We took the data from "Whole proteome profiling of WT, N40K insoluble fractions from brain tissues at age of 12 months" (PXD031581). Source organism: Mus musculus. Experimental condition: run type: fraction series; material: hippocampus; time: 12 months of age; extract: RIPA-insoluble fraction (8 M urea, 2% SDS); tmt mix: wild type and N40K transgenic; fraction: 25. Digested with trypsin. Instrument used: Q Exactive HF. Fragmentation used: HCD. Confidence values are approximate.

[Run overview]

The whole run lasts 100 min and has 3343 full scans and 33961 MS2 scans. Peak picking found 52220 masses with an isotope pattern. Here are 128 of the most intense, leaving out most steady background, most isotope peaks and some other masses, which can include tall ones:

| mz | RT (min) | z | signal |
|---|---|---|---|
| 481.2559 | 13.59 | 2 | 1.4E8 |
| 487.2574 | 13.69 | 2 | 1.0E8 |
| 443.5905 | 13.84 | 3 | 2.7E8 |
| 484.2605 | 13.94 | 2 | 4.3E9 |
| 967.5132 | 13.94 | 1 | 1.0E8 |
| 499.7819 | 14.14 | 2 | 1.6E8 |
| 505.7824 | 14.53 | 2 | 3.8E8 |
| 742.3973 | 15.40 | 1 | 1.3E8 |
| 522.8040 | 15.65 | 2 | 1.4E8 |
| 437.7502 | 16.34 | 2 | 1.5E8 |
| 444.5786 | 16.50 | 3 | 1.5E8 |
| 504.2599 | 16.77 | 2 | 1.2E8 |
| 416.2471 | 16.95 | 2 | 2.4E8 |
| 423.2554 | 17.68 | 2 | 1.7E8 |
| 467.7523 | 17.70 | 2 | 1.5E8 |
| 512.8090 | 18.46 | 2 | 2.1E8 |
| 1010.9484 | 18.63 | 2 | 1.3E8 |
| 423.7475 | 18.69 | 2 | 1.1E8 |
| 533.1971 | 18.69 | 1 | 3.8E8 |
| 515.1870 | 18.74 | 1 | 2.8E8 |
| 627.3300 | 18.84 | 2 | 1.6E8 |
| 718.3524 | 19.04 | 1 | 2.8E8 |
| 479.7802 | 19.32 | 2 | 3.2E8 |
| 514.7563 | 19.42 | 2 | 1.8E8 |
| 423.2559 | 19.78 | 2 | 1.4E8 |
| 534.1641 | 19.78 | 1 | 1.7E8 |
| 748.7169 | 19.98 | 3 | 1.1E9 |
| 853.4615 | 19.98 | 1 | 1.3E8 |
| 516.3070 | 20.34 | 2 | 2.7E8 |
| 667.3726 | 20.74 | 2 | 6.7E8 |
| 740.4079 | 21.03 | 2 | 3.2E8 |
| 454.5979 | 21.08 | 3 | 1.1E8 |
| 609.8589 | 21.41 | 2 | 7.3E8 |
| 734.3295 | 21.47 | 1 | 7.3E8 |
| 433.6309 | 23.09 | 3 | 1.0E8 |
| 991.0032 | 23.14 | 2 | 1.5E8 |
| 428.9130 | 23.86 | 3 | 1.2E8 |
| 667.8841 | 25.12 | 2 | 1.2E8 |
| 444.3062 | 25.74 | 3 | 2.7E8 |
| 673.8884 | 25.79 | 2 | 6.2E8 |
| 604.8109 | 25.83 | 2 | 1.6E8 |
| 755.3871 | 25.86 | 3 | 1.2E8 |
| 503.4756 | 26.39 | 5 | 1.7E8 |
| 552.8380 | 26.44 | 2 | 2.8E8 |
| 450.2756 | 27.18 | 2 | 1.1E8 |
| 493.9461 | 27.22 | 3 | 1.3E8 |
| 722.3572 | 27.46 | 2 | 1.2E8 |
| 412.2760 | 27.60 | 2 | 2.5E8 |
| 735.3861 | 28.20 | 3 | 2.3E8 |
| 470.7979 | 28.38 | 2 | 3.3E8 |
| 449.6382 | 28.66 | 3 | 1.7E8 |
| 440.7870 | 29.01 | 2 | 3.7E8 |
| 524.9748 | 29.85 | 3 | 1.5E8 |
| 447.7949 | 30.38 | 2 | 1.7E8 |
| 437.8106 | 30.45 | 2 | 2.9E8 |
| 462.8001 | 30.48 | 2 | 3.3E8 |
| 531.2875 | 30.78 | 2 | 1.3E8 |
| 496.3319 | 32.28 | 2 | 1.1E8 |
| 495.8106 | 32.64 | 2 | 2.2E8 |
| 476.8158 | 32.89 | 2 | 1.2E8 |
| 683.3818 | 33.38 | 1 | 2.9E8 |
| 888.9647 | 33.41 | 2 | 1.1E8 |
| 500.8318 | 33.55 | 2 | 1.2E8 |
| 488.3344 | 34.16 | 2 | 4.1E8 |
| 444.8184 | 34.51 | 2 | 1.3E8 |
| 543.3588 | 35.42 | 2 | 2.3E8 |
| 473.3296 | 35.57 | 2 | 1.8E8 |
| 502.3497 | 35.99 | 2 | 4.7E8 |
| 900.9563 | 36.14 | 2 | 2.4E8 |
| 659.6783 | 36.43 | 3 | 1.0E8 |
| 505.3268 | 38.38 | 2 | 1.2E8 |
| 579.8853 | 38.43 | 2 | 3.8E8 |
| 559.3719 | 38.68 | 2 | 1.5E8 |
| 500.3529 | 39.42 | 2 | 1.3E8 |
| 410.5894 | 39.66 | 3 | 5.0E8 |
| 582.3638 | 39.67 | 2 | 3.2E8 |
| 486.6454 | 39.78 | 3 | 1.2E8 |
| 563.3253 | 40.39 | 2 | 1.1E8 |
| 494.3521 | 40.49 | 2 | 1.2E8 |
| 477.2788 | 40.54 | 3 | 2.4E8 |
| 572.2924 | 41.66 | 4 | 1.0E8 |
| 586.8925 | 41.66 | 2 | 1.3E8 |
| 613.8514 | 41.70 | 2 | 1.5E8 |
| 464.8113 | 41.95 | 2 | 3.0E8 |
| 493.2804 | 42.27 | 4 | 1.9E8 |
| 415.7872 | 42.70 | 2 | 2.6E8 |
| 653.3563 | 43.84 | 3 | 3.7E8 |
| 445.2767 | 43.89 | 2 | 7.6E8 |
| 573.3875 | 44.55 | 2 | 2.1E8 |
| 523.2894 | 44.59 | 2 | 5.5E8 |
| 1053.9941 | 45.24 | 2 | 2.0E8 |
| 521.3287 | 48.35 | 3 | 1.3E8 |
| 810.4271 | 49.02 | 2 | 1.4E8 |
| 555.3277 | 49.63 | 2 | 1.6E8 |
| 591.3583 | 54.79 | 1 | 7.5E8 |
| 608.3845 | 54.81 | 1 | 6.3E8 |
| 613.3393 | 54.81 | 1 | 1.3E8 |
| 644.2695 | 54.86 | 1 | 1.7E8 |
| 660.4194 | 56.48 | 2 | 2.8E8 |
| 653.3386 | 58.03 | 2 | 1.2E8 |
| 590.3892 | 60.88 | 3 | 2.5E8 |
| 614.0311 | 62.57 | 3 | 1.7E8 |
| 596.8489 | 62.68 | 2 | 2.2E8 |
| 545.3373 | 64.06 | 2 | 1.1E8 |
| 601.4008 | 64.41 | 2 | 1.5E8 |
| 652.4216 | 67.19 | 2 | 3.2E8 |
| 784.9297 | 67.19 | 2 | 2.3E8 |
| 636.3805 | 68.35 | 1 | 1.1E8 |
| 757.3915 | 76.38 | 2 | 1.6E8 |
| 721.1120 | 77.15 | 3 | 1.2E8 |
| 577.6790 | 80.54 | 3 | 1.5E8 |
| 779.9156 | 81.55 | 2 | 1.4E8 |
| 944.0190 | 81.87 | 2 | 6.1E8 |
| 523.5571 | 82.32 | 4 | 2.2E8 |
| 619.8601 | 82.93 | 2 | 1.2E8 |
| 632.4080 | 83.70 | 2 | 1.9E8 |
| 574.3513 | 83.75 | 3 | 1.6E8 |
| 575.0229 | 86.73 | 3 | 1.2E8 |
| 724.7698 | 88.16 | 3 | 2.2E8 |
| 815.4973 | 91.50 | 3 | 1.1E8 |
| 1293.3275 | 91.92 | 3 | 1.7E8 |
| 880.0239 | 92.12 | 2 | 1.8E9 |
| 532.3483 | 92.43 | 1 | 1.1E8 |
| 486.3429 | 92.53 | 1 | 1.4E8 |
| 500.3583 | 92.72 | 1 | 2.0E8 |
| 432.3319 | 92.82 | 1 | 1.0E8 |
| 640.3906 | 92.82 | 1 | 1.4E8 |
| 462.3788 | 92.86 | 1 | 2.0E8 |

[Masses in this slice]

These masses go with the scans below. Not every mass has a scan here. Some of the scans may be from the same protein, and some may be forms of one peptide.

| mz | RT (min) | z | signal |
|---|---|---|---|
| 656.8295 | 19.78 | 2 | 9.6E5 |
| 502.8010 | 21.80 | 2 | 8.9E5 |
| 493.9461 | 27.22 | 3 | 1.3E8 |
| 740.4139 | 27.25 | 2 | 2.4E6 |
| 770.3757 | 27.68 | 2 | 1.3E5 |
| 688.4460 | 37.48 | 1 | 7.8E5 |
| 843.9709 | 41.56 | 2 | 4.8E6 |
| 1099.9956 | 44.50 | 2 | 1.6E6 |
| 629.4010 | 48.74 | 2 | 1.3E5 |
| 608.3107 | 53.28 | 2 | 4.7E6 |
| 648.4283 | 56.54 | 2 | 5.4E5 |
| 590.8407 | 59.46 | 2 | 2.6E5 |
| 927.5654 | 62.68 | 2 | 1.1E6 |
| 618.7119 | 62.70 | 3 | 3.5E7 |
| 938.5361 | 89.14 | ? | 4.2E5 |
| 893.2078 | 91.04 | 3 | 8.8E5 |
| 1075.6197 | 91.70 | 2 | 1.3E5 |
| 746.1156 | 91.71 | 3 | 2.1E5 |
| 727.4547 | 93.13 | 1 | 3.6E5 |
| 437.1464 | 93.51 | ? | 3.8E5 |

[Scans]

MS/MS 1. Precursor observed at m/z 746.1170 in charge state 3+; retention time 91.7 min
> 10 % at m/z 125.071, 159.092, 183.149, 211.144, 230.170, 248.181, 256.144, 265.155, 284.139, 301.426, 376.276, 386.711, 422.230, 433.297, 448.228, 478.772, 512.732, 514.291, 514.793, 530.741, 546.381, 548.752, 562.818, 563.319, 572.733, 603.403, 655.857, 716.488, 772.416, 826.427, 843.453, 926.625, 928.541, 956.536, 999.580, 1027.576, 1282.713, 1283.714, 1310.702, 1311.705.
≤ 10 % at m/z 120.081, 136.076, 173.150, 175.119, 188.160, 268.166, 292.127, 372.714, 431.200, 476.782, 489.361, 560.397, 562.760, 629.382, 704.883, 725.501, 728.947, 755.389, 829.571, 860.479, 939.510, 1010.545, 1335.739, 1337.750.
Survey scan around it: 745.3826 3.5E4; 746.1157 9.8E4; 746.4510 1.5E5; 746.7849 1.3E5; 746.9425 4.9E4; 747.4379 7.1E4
Peptide: [TMT6plex]-ERQEALAPWPIIGLGK[TMT6plex] (prob. 99%)
From: Transmembrane protein 245 (Tmem245, B1AZA5)
Interpreted peaks:
mz,ion
376.276,y(1) +K[TMT6plex]
433.297,y(2) +G
546.381,y(3) +L
603.403,y(4) +G
716.488,y(5) +I
829.571,y(6) +I
926.625,y(7) +P
772.416,b(4)
386.711,b(4)++
843.453,b(5) +A
422.230,b(5)++
956.536,b(6) +L
478.772,b(6)++
1027.576,b(7) +A
514.291,b(7)++
562.818,b(8)++ +P
1310.702,b(9) +W
655.857,b(9)++
755.389,b(4)-NH3
826.427,b(5)-NH3
939.510,b(6)-NH3
1010.545,b(7)-NH3
928.541,a(6)
999.580,a(7)
1282.713,a(9)
183.149,int PI-CO
211.144,int PI
256.144,int PW-CO
284.139,int PW
159.092,W immonium
230.170,cleaved tag
563.319,b(8)++ isotope
1311.705,b(9) isotope

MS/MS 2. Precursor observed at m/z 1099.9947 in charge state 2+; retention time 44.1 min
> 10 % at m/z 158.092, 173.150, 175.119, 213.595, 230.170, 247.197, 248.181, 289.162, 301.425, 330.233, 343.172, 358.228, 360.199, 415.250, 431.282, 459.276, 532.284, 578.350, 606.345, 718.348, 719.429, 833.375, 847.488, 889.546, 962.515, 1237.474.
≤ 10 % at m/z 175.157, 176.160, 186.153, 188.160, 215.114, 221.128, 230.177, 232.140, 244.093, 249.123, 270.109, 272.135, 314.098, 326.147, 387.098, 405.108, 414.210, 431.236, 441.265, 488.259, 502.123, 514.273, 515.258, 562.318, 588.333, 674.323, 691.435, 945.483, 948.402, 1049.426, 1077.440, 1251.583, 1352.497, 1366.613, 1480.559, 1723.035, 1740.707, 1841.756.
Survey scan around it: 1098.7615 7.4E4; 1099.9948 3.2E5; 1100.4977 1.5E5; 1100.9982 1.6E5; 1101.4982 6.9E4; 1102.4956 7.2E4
Peptide: [TMT6plex]-QTFLQDC[Carbamidomethyl]EDDGETAAGGR (prob. 99%)
From: Protein IMPACT (Impact, O55091)
Interpreted peaks:
mz,ion
175.119,y(1) +R
232.140,y(2) +G
289.162,y(3) +G
360.199,y(4) +A
431.236,y(5) +A
532.284,y(6) +T
718.348,y(8) +GE
833.375,y(9) +D
948.402,y(10) +D
1077.440,y(11) +E
1237.474,y(12) +C[Carbamidomethyl]
1352.497,y(13) +D
1480.559,y(14) +Q
1740.707,y(16) +FL
1841.756,y(17) +T
358.228,b(1) +[TMT6plex]-Q
459.276,b(2) +T
606.345,b(3) +F
719.429,b(4) +L
847.488,b(5) +Q
962.515,b(6) +D
1251.583,b(8) +C[Carbamidomethyl]E
1366.613,b(9) +D
158.092,y(1)-NH3
215.114,y(2)-NH3
272.135,y(3)-NH3
343.172,y(4)-NH3
414.210,y(5)-NH3
514.273,y(6)-H2O
515.258,y(6)-NH3
441.265,b(2)-H2O
588.333,b(3)-H2O
945.483,b(6)-NH3
330.233,a(1)
431.282,a(2)
578.350,a(3)
691.435,a(4)
221.128,int TF-CO
244.093,int QD
249.123,int TF
387.098,int DC[Carbamidomethyl]E-H2O
405.108,int DC[Carbamidomethyl]E
230.170,cleaved tag

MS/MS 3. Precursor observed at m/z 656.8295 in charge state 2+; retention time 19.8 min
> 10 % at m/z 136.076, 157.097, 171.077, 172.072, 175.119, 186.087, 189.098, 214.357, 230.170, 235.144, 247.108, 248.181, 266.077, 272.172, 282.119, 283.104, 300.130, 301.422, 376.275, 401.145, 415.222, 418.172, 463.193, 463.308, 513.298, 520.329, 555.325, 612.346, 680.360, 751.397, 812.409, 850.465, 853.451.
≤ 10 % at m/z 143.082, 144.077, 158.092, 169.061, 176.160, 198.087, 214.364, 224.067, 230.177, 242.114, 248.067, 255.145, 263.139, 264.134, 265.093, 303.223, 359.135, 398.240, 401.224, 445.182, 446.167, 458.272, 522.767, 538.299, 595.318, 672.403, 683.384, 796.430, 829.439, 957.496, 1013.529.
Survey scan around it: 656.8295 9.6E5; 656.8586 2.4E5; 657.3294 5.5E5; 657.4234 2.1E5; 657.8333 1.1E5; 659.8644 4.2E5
Peptide: NGQYVAC[Carbamidomethyl]GSK[TMT6plex] (prob. 99%)
From: U3 small nucleolar RNA-associated protein 18 homolog (Utp18, Q5SSI6)
Interpreted peaks:
mz,ion
376.275,y(1) +K[TMT6plex]
463.308,y(2) +S
520.329,y(3) +G
680.360,y(4) +C[Carbamidomethyl]
751.397,y(5) +A
850.465,y(6) +V
1013.529,y(7) +Y
172.072,b(2) +NG
300.130,b(3) +Q
463.193,b(4) +Y
282.119,b(3)-H2O
283.104,b(3)-NH3
445.182,b(4)-H2O
446.167,b(4)-NH3
144.077,a(2)
158.092,int GQ-CO
186.087,int GQ
235.144,int YV-CO
263.139,int YV
136.076,Y immonium
230.170,cleaved tag

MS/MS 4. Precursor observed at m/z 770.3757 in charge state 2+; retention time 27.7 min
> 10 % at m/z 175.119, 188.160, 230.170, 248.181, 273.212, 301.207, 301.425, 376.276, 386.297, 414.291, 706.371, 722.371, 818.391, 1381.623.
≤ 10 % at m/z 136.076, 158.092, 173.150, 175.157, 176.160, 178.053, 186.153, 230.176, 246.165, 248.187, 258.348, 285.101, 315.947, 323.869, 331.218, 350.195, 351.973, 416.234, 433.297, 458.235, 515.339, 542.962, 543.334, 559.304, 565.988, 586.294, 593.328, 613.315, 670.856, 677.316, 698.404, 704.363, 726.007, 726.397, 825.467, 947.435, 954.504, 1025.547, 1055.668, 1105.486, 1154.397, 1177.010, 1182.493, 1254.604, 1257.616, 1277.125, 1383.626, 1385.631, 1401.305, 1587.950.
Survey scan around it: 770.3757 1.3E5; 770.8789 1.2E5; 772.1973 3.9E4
Peptide: [TMT6plex]-AIEC[Carbamidomethyl]DEC[Carbamidomethyl]GK[TMT6plex] (prob. 90%)
From: Zinc finger X-chromosomal protein (Zfx, P17012)
Interpreted peaks:
mz,ion
376.276,y(1) +K[TMT6plex]
433.297,y(2) +G
593.328,y(3) +C[Carbamidomethyl]
722.371,y(4) +E
301.207,b(1) +[TMT6plex]-A
414.291,b(2) +I
543.334,b(3) +E
818.391,b(5) +C[Carbamidomethyl]D
947.435,b(6) +E
704.363,y(4)-H2O
273.212,a(1)
386.297,a(2)
515.339,a(3)
230.170,cleaved tag

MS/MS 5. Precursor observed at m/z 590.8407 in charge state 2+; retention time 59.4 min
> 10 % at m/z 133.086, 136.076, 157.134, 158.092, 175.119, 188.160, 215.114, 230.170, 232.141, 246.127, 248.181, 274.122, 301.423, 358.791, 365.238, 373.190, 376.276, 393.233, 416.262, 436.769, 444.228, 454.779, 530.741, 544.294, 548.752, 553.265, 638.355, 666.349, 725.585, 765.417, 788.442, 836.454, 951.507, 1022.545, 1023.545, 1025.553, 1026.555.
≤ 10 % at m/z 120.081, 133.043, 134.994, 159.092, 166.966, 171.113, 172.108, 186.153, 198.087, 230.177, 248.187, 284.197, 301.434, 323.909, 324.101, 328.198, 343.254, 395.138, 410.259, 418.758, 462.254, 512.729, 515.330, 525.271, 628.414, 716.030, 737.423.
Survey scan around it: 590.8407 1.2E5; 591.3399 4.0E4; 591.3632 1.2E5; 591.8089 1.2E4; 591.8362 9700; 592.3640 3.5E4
Peptide: [TMT6plex]-YC[Carbamidomethyl]LVAIGR (prob. 99%)
From: Aryl hydrocarbon receptor nuclear translocator 2 (Arnt2, Q61324)
Interpreted peaks:
mz,ion
175.119,y(1) +R
232.141,y(2) +G
416.262,y(4) +AI
515.330,y(5) +V
628.414,y(6) +L
788.442,y(7) +C[Carbamidomethyl]
393.233,b(1) +[TMT6plex]-Y
553.265,b(2) +C[Carbamidomethyl]
666.349,b(3) +L
765.417,b(4) +V
836.454,b(5) +A
158.092,y(1)-NH3
215.114,y(2)-NH3
328.198,y(3)-NH3
365.238,a(1)
525.271,a(2)
638.355,a(3)
737.423,a(4)
284.197,int LVA
373.190,int C[Carbamidomethyl]LV
444.228,int C[Carbamidomethyl]LVA
133.043,C(cam) immonium
136.076,Y immonium
230.170,cleaved tag

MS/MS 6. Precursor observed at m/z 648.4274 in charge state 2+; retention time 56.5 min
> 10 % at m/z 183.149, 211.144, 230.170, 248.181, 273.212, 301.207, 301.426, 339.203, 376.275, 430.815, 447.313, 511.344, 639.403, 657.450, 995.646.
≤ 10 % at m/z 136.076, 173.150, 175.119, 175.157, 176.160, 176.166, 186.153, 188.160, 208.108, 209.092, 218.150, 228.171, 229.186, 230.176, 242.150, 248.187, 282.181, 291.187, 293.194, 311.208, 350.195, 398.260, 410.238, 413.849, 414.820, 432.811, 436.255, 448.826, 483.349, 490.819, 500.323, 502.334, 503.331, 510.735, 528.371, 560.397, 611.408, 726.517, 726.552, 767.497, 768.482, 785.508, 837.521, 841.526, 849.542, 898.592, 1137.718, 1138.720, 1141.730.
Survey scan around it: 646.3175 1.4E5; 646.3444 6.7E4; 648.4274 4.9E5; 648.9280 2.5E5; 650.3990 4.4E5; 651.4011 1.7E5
Peptide: [TMT6plex]-APLQPLAK[TMT6plex] (prob. 99%)
From: Tubby-related protein 4 (Tulp4, Q9JIL5)
Interpreted peaks:
mz,ion
376.275,y(1) +K[TMT6plex]
447.313,y(2) +A
560.397,y(3) +L
657.450,y(4) +P
785.508,y(5) +Q
898.592,y(6) +L
995.646,y(7) +P
301.207,b(1) +[TMT6plex]-A
398.260,b(2) +P
511.344,b(3) +L
639.403,b(4) +Q
849.542,b(6) +PL
768.482,y(5)-NH3
273.212,a(1)
483.349,a(3)
611.408,a(4)
183.149,int PL-CO
211.144,int PL
242.150,int LQ
282.181,int PLA
339.203,int PLQ
410.238,int QPLA
436.255,int PLQP
230.170,cleaved tag

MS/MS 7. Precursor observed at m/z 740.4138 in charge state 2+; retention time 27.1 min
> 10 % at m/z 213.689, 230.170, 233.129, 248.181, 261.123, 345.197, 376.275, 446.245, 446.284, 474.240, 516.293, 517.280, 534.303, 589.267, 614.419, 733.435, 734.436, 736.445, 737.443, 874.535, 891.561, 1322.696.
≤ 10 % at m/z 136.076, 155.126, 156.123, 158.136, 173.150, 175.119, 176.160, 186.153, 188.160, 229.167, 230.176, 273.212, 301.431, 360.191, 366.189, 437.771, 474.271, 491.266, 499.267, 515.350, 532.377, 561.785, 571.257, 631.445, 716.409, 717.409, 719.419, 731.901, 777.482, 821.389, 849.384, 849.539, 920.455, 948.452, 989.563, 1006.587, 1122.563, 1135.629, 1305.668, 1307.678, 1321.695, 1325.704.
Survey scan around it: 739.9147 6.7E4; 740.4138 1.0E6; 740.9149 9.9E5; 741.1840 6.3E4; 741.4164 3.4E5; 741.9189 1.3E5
Peptide: [TMT6plex]-DEDPYVRK[TMT6plex] (prob. 99%)
From: AP-2 complex subunit beta (Ap2b1, Q9DBG3) (or a close relative)
Interpreted peaks:
mz,ion
376.275,y(1) +K[TMT6plex]
532.377,y(2) +R
631.445,y(3) +V
891.561,y(5) +PY
446.284,y(5)++
1006.587,y(6) +D
1135.629,y(7) +E
345.197,b(1) +[TMT6plex]-D
474.240,b(2) +E
589.267,b(3) +D
849.384,b(5) +PY
948.452,b(6) +V
515.350,y(2)-NH3
614.419,y(3)-NH3
777.482,y(4)-NH3
874.535,y(5)-NH3
437.771,y(5)-NH3++
989.563,y(6)-NH3
571.257,b(3)-H2O
446.245,a(2)
821.389,a(5)
920.455,a(6)
731.901,prec-NH3++
233.129,int PY-CO
261.123,int PY
360.191,int PYV
516.293,int PYVR
136.076,Y immonium
230.170,cleaved tag

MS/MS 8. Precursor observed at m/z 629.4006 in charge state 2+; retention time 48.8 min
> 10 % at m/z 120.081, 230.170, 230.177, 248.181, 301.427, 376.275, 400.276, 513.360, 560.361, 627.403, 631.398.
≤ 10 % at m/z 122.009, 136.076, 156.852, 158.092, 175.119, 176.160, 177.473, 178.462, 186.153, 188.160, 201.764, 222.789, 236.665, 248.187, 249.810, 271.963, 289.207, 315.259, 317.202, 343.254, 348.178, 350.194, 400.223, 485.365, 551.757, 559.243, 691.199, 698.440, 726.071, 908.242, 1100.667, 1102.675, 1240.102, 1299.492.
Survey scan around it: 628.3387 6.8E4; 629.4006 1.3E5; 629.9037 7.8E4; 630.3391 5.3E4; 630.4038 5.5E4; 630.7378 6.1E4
Peptide: [TMT6plex]-LGINAPSK[TMT6plex] (prob. 85%)
From: Cilia- and flagella-associated protein 61 (Cfap61, Q8CEL2)
Interpreted peaks:
mz,ion
376.275,y(1) +K[TMT6plex]
560.361,y(3) +PS
631.398,y(4) +A
343.254,b(1) +[TMT6plex]-L
400.276,b(2) +G
513.360,b(3) +I
627.403,b(4) +N
698.440,b(5) +A
315.259,a(1)
485.365,a(3)
230.170,cleaved tag

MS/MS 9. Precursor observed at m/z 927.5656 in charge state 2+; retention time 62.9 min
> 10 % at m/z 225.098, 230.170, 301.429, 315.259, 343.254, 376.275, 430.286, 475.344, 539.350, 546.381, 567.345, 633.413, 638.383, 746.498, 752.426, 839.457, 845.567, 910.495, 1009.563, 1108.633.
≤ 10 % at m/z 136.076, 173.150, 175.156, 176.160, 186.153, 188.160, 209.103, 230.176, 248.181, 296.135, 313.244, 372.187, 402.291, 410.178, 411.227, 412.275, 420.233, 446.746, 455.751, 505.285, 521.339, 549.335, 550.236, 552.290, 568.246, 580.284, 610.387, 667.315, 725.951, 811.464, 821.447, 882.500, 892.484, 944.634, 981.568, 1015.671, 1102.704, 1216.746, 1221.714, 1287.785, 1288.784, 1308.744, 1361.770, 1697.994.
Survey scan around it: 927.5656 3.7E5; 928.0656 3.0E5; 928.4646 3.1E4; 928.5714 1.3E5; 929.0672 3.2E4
Peptide: [TMT6plex]-LSHANSAVVLSAVK[TMT6plex] (prob. 99%)
From: AP-2 complex subunit beta (Ap2b1, Q9DBG3) (or a close relative)
Interpreted peaks:
mz,ion
376.275,y(1) +K[TMT6plex]
475.344,y(2) +V
546.381,y(3) +A
633.413,y(4) +S
746.498,y(5) +L
845.567,y(6) +V
944.634,y(7) +V
1015.671,y(8) +A
1102.704,y(9) +S
1216.746,y(10) +N
1287.785,y(11) +A
343.254,b(1) +[TMT6plex]-L
430.286,b(2) +S
567.345,b(3) +H
638.383,b(4) +A
752.426,b(5) +N
839.457,b(6) +S
910.495,b(7) +A
455.751,b(7)++
1009.563,b(8) +V
505.285,b(8)++
1108.633,b(9) +V
1221.714,b(10) +L
1308.744,b(11) +S
412.275,b(2)-H2O
549.335,b(3)-H2O
821.447,b(6)-H2O
892.484,b(7)-H2O
446.746,b(7)-H2O++
1361.770,b(12)-H2O
315.259,a(1)
402.291,a(2)
539.350,a(3)
610.387,a(4)
811.464,a(6)
882.500,a(7)
981.568,a(8)
209.103,int HA
225.098,int SH
296.135,int SHA
372.187,int NSAV
410.178,int SHAN
230.170,cleaved tag
1288.784,y(11) isotope

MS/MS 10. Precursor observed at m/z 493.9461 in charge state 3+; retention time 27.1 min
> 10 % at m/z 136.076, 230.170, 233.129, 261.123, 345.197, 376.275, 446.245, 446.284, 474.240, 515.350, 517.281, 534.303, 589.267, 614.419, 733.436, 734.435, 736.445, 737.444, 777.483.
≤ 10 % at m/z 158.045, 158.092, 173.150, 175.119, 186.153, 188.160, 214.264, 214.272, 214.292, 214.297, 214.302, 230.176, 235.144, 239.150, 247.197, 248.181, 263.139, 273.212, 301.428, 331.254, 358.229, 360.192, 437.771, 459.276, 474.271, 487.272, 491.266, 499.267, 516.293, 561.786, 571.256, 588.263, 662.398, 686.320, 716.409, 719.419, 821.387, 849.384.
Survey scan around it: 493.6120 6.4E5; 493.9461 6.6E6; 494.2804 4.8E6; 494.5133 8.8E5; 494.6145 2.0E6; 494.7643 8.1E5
Same neutral mass as scan 7, in a different charge state and at about the same time. Shared peaks include scan 7's b(1), b(2), b(3), b(5), y(1) and y(5)++.
Peptide: [TMT6plex]-DEDPYVRK[TMT6plex] (prob. 99%)
From: AP-2 complex subunit beta (Ap2b1, Q9DBG3) (or a close relative)
Interpreted peaks:
mz,ion
376.275,y(1) +K[TMT6plex]
446.284,y(5)++
345.197,b(1) +[TMT6plex]-D
474.240,b(2) +E
589.267,b(3) +D
686.320,b(4) +P
849.384,b(5) +Y
515.350,y(2)-NH3
614.419,y(3)-NH3
777.483,y(4)-NH3
437.771,y(5)-NH3++
571.256,b(3)-H2O
446.245,a(2)
821.387,a(5)
233.129,int PY-CO
235.144,int YV-CO
261.123,int PY
263.139,int YV
360.192,int PYV
516.293,int PYVR
136.076,Y immonium
230.170,cleaved tag

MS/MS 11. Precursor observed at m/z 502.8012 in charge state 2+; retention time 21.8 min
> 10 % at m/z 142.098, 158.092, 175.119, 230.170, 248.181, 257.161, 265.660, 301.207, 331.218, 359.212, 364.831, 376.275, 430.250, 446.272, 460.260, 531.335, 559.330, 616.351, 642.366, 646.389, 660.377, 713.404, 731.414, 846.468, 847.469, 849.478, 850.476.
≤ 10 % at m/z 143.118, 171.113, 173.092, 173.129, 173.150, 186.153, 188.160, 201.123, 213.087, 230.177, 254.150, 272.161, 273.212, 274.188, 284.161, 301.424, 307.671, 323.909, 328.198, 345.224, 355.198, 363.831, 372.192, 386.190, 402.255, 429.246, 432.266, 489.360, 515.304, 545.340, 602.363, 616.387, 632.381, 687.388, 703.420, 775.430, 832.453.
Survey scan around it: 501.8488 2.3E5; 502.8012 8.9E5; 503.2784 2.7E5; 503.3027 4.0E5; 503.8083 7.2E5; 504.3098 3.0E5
Peptide: [TMT6plex]-ETVTAVR (prob. 99%)
From: HAUS augmin-like complex, subunit 6 (Haus6, Q6NV99)
Interpreted peaks:
mz,ion
175.119,y(1) +R
274.188,y(2) +V
345.224,y(3) +A
446.272,y(4) +T
545.340,y(5) +V
646.389,y(6) +T
359.212,b(1) +[TMT6plex]-E
460.260,b(2) +T
559.330,b(3) +V
660.377,b(4) +T
731.414,b(5) +A
158.092,y(1)-NH3
257.161,y(2)-NH3
328.198,y(3)-NH3
429.246,y(4)-NH3
642.366,b(4)-H2O
713.404,b(5)-H2O
331.218,a(1)
432.266,a(2)
531.335,a(3)
632.381,a(4)
703.420,a(5)
143.118,int AV-CO
171.113,int AV
173.092,int TA
173.129,int TV-CO
201.123,int TV
254.150,int VTA-H2O
272.161,int VTA
230.170,cleaved tag

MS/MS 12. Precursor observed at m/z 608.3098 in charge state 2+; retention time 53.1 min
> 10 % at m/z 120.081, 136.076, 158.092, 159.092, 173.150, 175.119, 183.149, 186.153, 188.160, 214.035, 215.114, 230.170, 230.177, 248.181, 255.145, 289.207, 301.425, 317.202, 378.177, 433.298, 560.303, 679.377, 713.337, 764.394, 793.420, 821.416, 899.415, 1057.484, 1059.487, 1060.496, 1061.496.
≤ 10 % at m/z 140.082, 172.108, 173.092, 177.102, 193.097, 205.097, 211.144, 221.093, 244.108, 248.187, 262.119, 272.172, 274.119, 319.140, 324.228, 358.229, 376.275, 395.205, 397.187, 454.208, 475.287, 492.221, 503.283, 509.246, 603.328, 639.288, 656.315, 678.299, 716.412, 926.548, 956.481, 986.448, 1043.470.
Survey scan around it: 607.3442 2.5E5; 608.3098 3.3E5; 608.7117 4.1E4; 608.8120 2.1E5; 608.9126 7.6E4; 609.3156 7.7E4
Peptide: [TMT6plex]-SWGFGGYGR (prob. 99%)
From: Protein RCC2 (Rcc2, Q8BK67)
Interpreted peaks:
mz,ion
175.119,y(1) +R
395.205,y(3) +YG
509.246,y(5) +GG
656.315,y(6) +F
713.337,y(7) +G
899.415,y(8) +W
317.202,b(1) +[TMT6plex]-S
503.283,b(2) +W
560.303,b(3) +G
764.394,b(5) +FG
821.416,b(6) +G
158.092,y(1)-NH3
215.114,y(2)-NH3
378.177,y(3)-NH3
492.221,y(5)-NH3
639.288,y(6)-NH3
289.207,a(1)
475.287,a(2)
793.420,a(6)
177.102,int GF-CO
193.097,int GY-CO
205.097,int GF
221.093,int GY
244.108,int WG
262.119,int GFG
319.140,int GFGG
120.081,F immonium
136.076,Y immonium
159.092,W immonium
230.170,cleaved tag

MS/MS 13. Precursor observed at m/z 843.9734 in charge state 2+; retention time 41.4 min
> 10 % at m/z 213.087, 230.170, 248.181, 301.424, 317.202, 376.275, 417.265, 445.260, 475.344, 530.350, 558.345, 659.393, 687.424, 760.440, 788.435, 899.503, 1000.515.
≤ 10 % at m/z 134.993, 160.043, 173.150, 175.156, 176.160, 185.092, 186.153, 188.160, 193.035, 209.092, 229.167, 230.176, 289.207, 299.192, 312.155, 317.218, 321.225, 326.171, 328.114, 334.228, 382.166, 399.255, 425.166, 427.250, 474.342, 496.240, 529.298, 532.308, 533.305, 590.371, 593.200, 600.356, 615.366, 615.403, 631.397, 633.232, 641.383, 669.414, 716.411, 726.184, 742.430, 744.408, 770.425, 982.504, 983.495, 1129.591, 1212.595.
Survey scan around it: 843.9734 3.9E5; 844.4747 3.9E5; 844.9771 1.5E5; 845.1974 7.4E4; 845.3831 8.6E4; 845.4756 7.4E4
Peptide: [TMT6plex]-SQITEPDPDVK[TMT6plex] (prob. 99%)
From: Protein IMPACT (Impact, O55091)
Interpreted peaks:
mz,ion
376.275,y(1) +K[TMT6plex]
475.344,y(2) +V
590.371,y(3) +D
687.424,y(4) +P
899.503,y(6) +PD
1129.591,y(8) +TE
317.202,b(1) +[TMT6plex]-S
445.260,b(2) +Q
558.345,b(3) +I
659.393,b(4) +T
788.435,b(5) +E
1000.515,b(7) +PD
1212.595,b(9) +PD
669.414,y(4)-H2O
427.250,b(2)-H2O
641.383,b(4)-H2O
770.425,b(5)-H2O
982.504,b(7)-H2O
983.495,b(7)-NH3
289.207,a(1)
417.265,a(2)
530.350,a(3)
631.397,a(4)
760.440,a(5)
185.092,int PD-CO
213.087,int PD
312.155,int PDV
328.114,int DPD
425.166,int PDPD
230.170,cleaved tag

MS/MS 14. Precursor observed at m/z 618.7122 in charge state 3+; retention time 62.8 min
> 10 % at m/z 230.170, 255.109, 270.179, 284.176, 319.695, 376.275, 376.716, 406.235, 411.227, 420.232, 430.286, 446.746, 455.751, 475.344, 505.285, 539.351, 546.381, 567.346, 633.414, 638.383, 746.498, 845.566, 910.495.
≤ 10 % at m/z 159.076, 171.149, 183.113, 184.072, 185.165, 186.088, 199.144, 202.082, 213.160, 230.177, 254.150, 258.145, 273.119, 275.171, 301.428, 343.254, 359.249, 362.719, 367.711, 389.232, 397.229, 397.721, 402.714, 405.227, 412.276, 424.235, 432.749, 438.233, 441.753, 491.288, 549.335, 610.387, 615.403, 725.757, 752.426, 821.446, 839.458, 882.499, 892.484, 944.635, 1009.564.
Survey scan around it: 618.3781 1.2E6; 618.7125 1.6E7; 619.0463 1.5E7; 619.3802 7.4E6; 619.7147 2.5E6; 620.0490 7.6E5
Same neutral mass as scan 9, in a different charge state and at about the same time. The peaks in common include that scan's b(8)++, y(1), y(2), y(3), y(4), y(5), y(6) and y(7).
Peptide: [TMT6plex]-LSHANSAVVLSAVK[TMT6plex] (prob. 99%)
From: AP-2 complex subunit beta (Ap2b1, Q9DBG3) (or a close relative)
Interpreted peaks:
mz,ion
376.275,y(1) +K[TMT6plex]
475.344,y(2) +V
546.381,y(3) +A
633.414,y(4) +S
746.498,y(5) +L
845.566,y(6) +V
944.635,y(7) +V
343.254,b(1) +[TMT6plex]-L
430.286,b(2) +S
567.346,b(3) +H
284.176,b(3)++
638.383,b(4) +A
319.695,b(4)++
752.426,b(5) +N
376.716,b(5)++
839.458,b(6) +S
420.232,b(6)++
910.495,b(7) +A
455.751,b(7)++
1009.564,b(8) +V
505.285,b(8)++
359.249,y(1)-NH3
615.403,y(4)-H2O
412.276,b(2)-H2O
549.335,b(3)-H2O
275.171,b(3)-H2O++
367.711,b(5)-H2O++
821.446,b(6)-H2O
411.227,b(6)-H2O++
892.484,b(7)-H2O
446.746,b(7)-H2O++
539.351,a(3)
610.387,a(4)
882.499,a(7)
159.076,int SA
171.149,int VV-CO
184.072,int NS-H2O
185.165,int VL-CO
186.088,int AN
199.144,int VV
202.082,int NS
213.160,int VL
255.109,int ANS-H2O
258.145,int SAV
270.179,int AVV
273.119,int ANS
230.170,cleaved tag

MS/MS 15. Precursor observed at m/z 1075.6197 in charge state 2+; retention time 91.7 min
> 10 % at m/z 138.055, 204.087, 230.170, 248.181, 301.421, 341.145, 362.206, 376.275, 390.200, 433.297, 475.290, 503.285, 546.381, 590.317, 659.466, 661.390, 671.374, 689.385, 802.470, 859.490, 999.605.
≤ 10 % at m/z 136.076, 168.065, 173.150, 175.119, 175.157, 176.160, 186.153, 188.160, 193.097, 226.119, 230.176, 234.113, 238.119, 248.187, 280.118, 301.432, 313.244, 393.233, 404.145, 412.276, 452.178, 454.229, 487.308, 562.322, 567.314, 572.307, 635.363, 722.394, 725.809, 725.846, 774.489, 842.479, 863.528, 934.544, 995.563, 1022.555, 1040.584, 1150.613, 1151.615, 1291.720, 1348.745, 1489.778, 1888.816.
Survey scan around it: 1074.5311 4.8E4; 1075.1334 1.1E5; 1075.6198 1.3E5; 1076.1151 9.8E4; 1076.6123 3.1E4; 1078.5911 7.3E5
Peptide: [TMT6plex]-C[Carbamidomethyl]ISVIGYQPQDLLGK[TMT6plex] with an M+1 precursor (prob. 80%) or [TMT6plex]-C[Carbamidomethyl]ISVIGYQ[Deamidated]PQDLLGK[TMT6plex] (prob. 5%)
A deamidated peptide is hard to tell from a heavier isotope of the unmodified one.
From: Aryl hydrocarbon receptor nuclear translocator 2 (Arnt2, Q61324)
Interpreted peaks (first sequence):
mz,ion
376.275,y(1) +K[TMT6plex]
433.297,y(2) +G
546.381,y(3) +L
659.466,y(4) +L
774.489,y(5) +D
999.605,y(7) +PQ
390.200,b(1) +[TMT6plex]-C[Carbamidomethyl]
503.285,b(2) +I
590.317,b(3) +S
689.385,b(4) +V
802.470,b(5) +I
859.490,b(6) +G
1022.555,b(7) +Y
1150.613,b(8) +Q
572.307,b(3)-H2O
671.374,b(4)-H2O
362.206,a(1)
475.290,a(2)
562.322,a(3)
661.390,a(4)
226.119,int QP
341.145,int PQD
454.229,int PQDL
567.314,int PQDLL
136.076,Y immonium
230.170,cleaved tag
1151.615,b(8) isotope

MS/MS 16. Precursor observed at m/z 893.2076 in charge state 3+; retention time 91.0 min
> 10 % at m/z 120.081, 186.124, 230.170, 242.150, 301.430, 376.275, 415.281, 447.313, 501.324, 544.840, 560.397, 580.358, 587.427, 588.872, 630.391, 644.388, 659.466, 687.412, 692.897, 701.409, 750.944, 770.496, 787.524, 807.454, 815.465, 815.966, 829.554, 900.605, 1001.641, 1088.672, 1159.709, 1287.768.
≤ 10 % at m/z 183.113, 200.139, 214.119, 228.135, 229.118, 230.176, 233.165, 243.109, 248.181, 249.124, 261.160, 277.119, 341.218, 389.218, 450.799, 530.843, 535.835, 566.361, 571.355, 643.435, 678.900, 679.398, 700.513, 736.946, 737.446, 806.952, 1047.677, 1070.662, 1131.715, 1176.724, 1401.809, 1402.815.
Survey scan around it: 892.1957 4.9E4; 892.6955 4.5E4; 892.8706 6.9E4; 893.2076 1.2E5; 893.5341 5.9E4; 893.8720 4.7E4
Peptide: [TMT6plex]-K[TMT6plex]LEATSAQNVEFLQVIAK[TMT6plex] with an M+1 precursor (prob. 99%)
From: Outer dense fiber protein 2 (Odf2, A3KGV1)
Interpreted peaks:
mz,ion
376.275,y(1) +K[TMT6plex]
447.313,y(2) +A
560.397,y(3) +I
659.466,y(4) +V
787.524,y(5) +Q
1047.677,y(7) +FL
1176.724,y(8) +E
587.427,b(1) +[TMT6plex]-K[TMT6plex]
700.513,b(2) +L
829.554,b(3) +E
415.281,b(3)++
450.799,b(4)++ +A
1001.641,b(5) +T
501.324,b(5)++
1088.672,b(6) +S
544.840,b(6)++
1159.709,b(7) +A
580.358,b(7)++
1287.768,b(8) +Q
644.388,b(8)++
1401.809,b(9) +N
701.409,b(9)++
750.944,b(10)++ +V
815.465,b(11)++ +E
770.496,y(5)-NH3
1070.662,b(6)-H2O
535.835,b(6)-H2O++
571.355,b(7)-H2O++
692.897,b(9)-NH3++
806.952,b(11)-NH3++
1131.715,a(7)
186.124,int NV-CO
200.139,int QV-CO
214.119,int NV
228.135,int QV
229.118,int VE
233.165,int FL-CO
242.150,int LQ
243.109,int QN
249.124,int EF-CO
261.160,int FL
277.119,int EF
341.218,int LQV
389.218,int FLQ
120.081,F immonium
230.170,cleaved tag
807.454,b(11)-NH3++ isotope
815.966,b(11)++ isotope
1402.815,b(9) isotope

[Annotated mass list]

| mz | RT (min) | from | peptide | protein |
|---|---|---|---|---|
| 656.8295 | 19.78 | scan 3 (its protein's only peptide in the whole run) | NGQYVAC[Carbamidomethyl]GSK[TMT6plex] | Utp18 (rests on one peptide) |
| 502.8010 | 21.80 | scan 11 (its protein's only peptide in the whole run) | [TMT6plex]-ETVTAVR | Haus6 (rests on one peptide) |
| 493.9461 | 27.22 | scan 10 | [TMT6plex]-DEDPYVRK[TMT6plex] | Ap2b1 (or a close relative) |
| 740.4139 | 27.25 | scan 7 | [TMT6plex]-DEDPYVRK[TMT6plex] | Ap2b1 (or a close relative) |
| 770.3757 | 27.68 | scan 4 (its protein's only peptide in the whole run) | [TMT6plex]-AIEC[Carbamidomethyl]DEC[Carbamidomethyl]GK[TMT6plex] | Zfx (rests on one peptide) |
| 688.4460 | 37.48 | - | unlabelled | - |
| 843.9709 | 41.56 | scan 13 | [TMT6plex]-SQITEPDPDVK[TMT6plex] | Impact |
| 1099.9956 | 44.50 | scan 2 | [TMT6plex]-QTFLQDC[Carbamidomethyl]EDDGETAAGGR | Impact |
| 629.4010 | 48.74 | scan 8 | [TMT6plex]-LGINAPSK[TMT6plex] | Cfap61 |
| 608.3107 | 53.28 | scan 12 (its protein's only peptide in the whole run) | [TMT6plex]-SWGFGGYGR | Rcc2 (rests on one peptide) |
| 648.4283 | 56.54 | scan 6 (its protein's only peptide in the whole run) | [TMT6plex]-APLQPLAK[TMT6plex] | Tulp4 (rests on one peptide) |
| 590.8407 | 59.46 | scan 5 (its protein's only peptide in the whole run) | [TMT6plex]-YC[Carbamidomethyl]LVAIGR | Arnt2 (rests on one peptide) |
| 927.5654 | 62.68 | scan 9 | [TMT6plex]-LSHANSAVVLSAVK[TMT6plex] | Ap2b1 (or a close relative) |
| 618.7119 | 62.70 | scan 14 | [TMT6plex]-LSHANSAVVLSAVK[TMT6plex] | Ap2b1 (or a close relative) |
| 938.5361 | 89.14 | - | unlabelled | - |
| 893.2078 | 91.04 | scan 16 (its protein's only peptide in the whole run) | [TMT6plex]-K[TMT6plex]LEATSAQNVEFLQVIAK[TMT6plex] with an M+1 precursor | Odf2 (rests on one peptide) |
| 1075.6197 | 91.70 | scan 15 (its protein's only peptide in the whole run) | [TMT6plex]-C[Carbamidomethyl]ISVIGYQPQDLLGK[TMT6plex] with an M+1 precursor (uncertain) | Arnt2 (rests on one peptide) |
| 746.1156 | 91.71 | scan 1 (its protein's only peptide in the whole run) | [TMT6plex]-ERQEALAPWPIIGLGK[TMT6plex] | Tmem245 (rests on one peptide) |
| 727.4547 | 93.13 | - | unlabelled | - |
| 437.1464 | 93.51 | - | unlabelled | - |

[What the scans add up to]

- Scans 2 and 13: 2 peptides of Protein IMPACT (Impact, O55091). These scans cover residues 117-127 and 229-246 of its 318 residues.
- Scans 5 and 15: 2 peptides of Aryl hydrocarbon receptor nuclear translocator 2 (Arnt2, Q61324). These scans cover residues 309-316 and 354-368 of its 712 residues.
- Scans 7, 9, 10 and 14: 2 peptides of AP-2 complex subunit beta (Ap2b1, Q9DBG3). These scans cover residues 132-139 and 248-261 of its 937 residues. Each could also come from a close relative.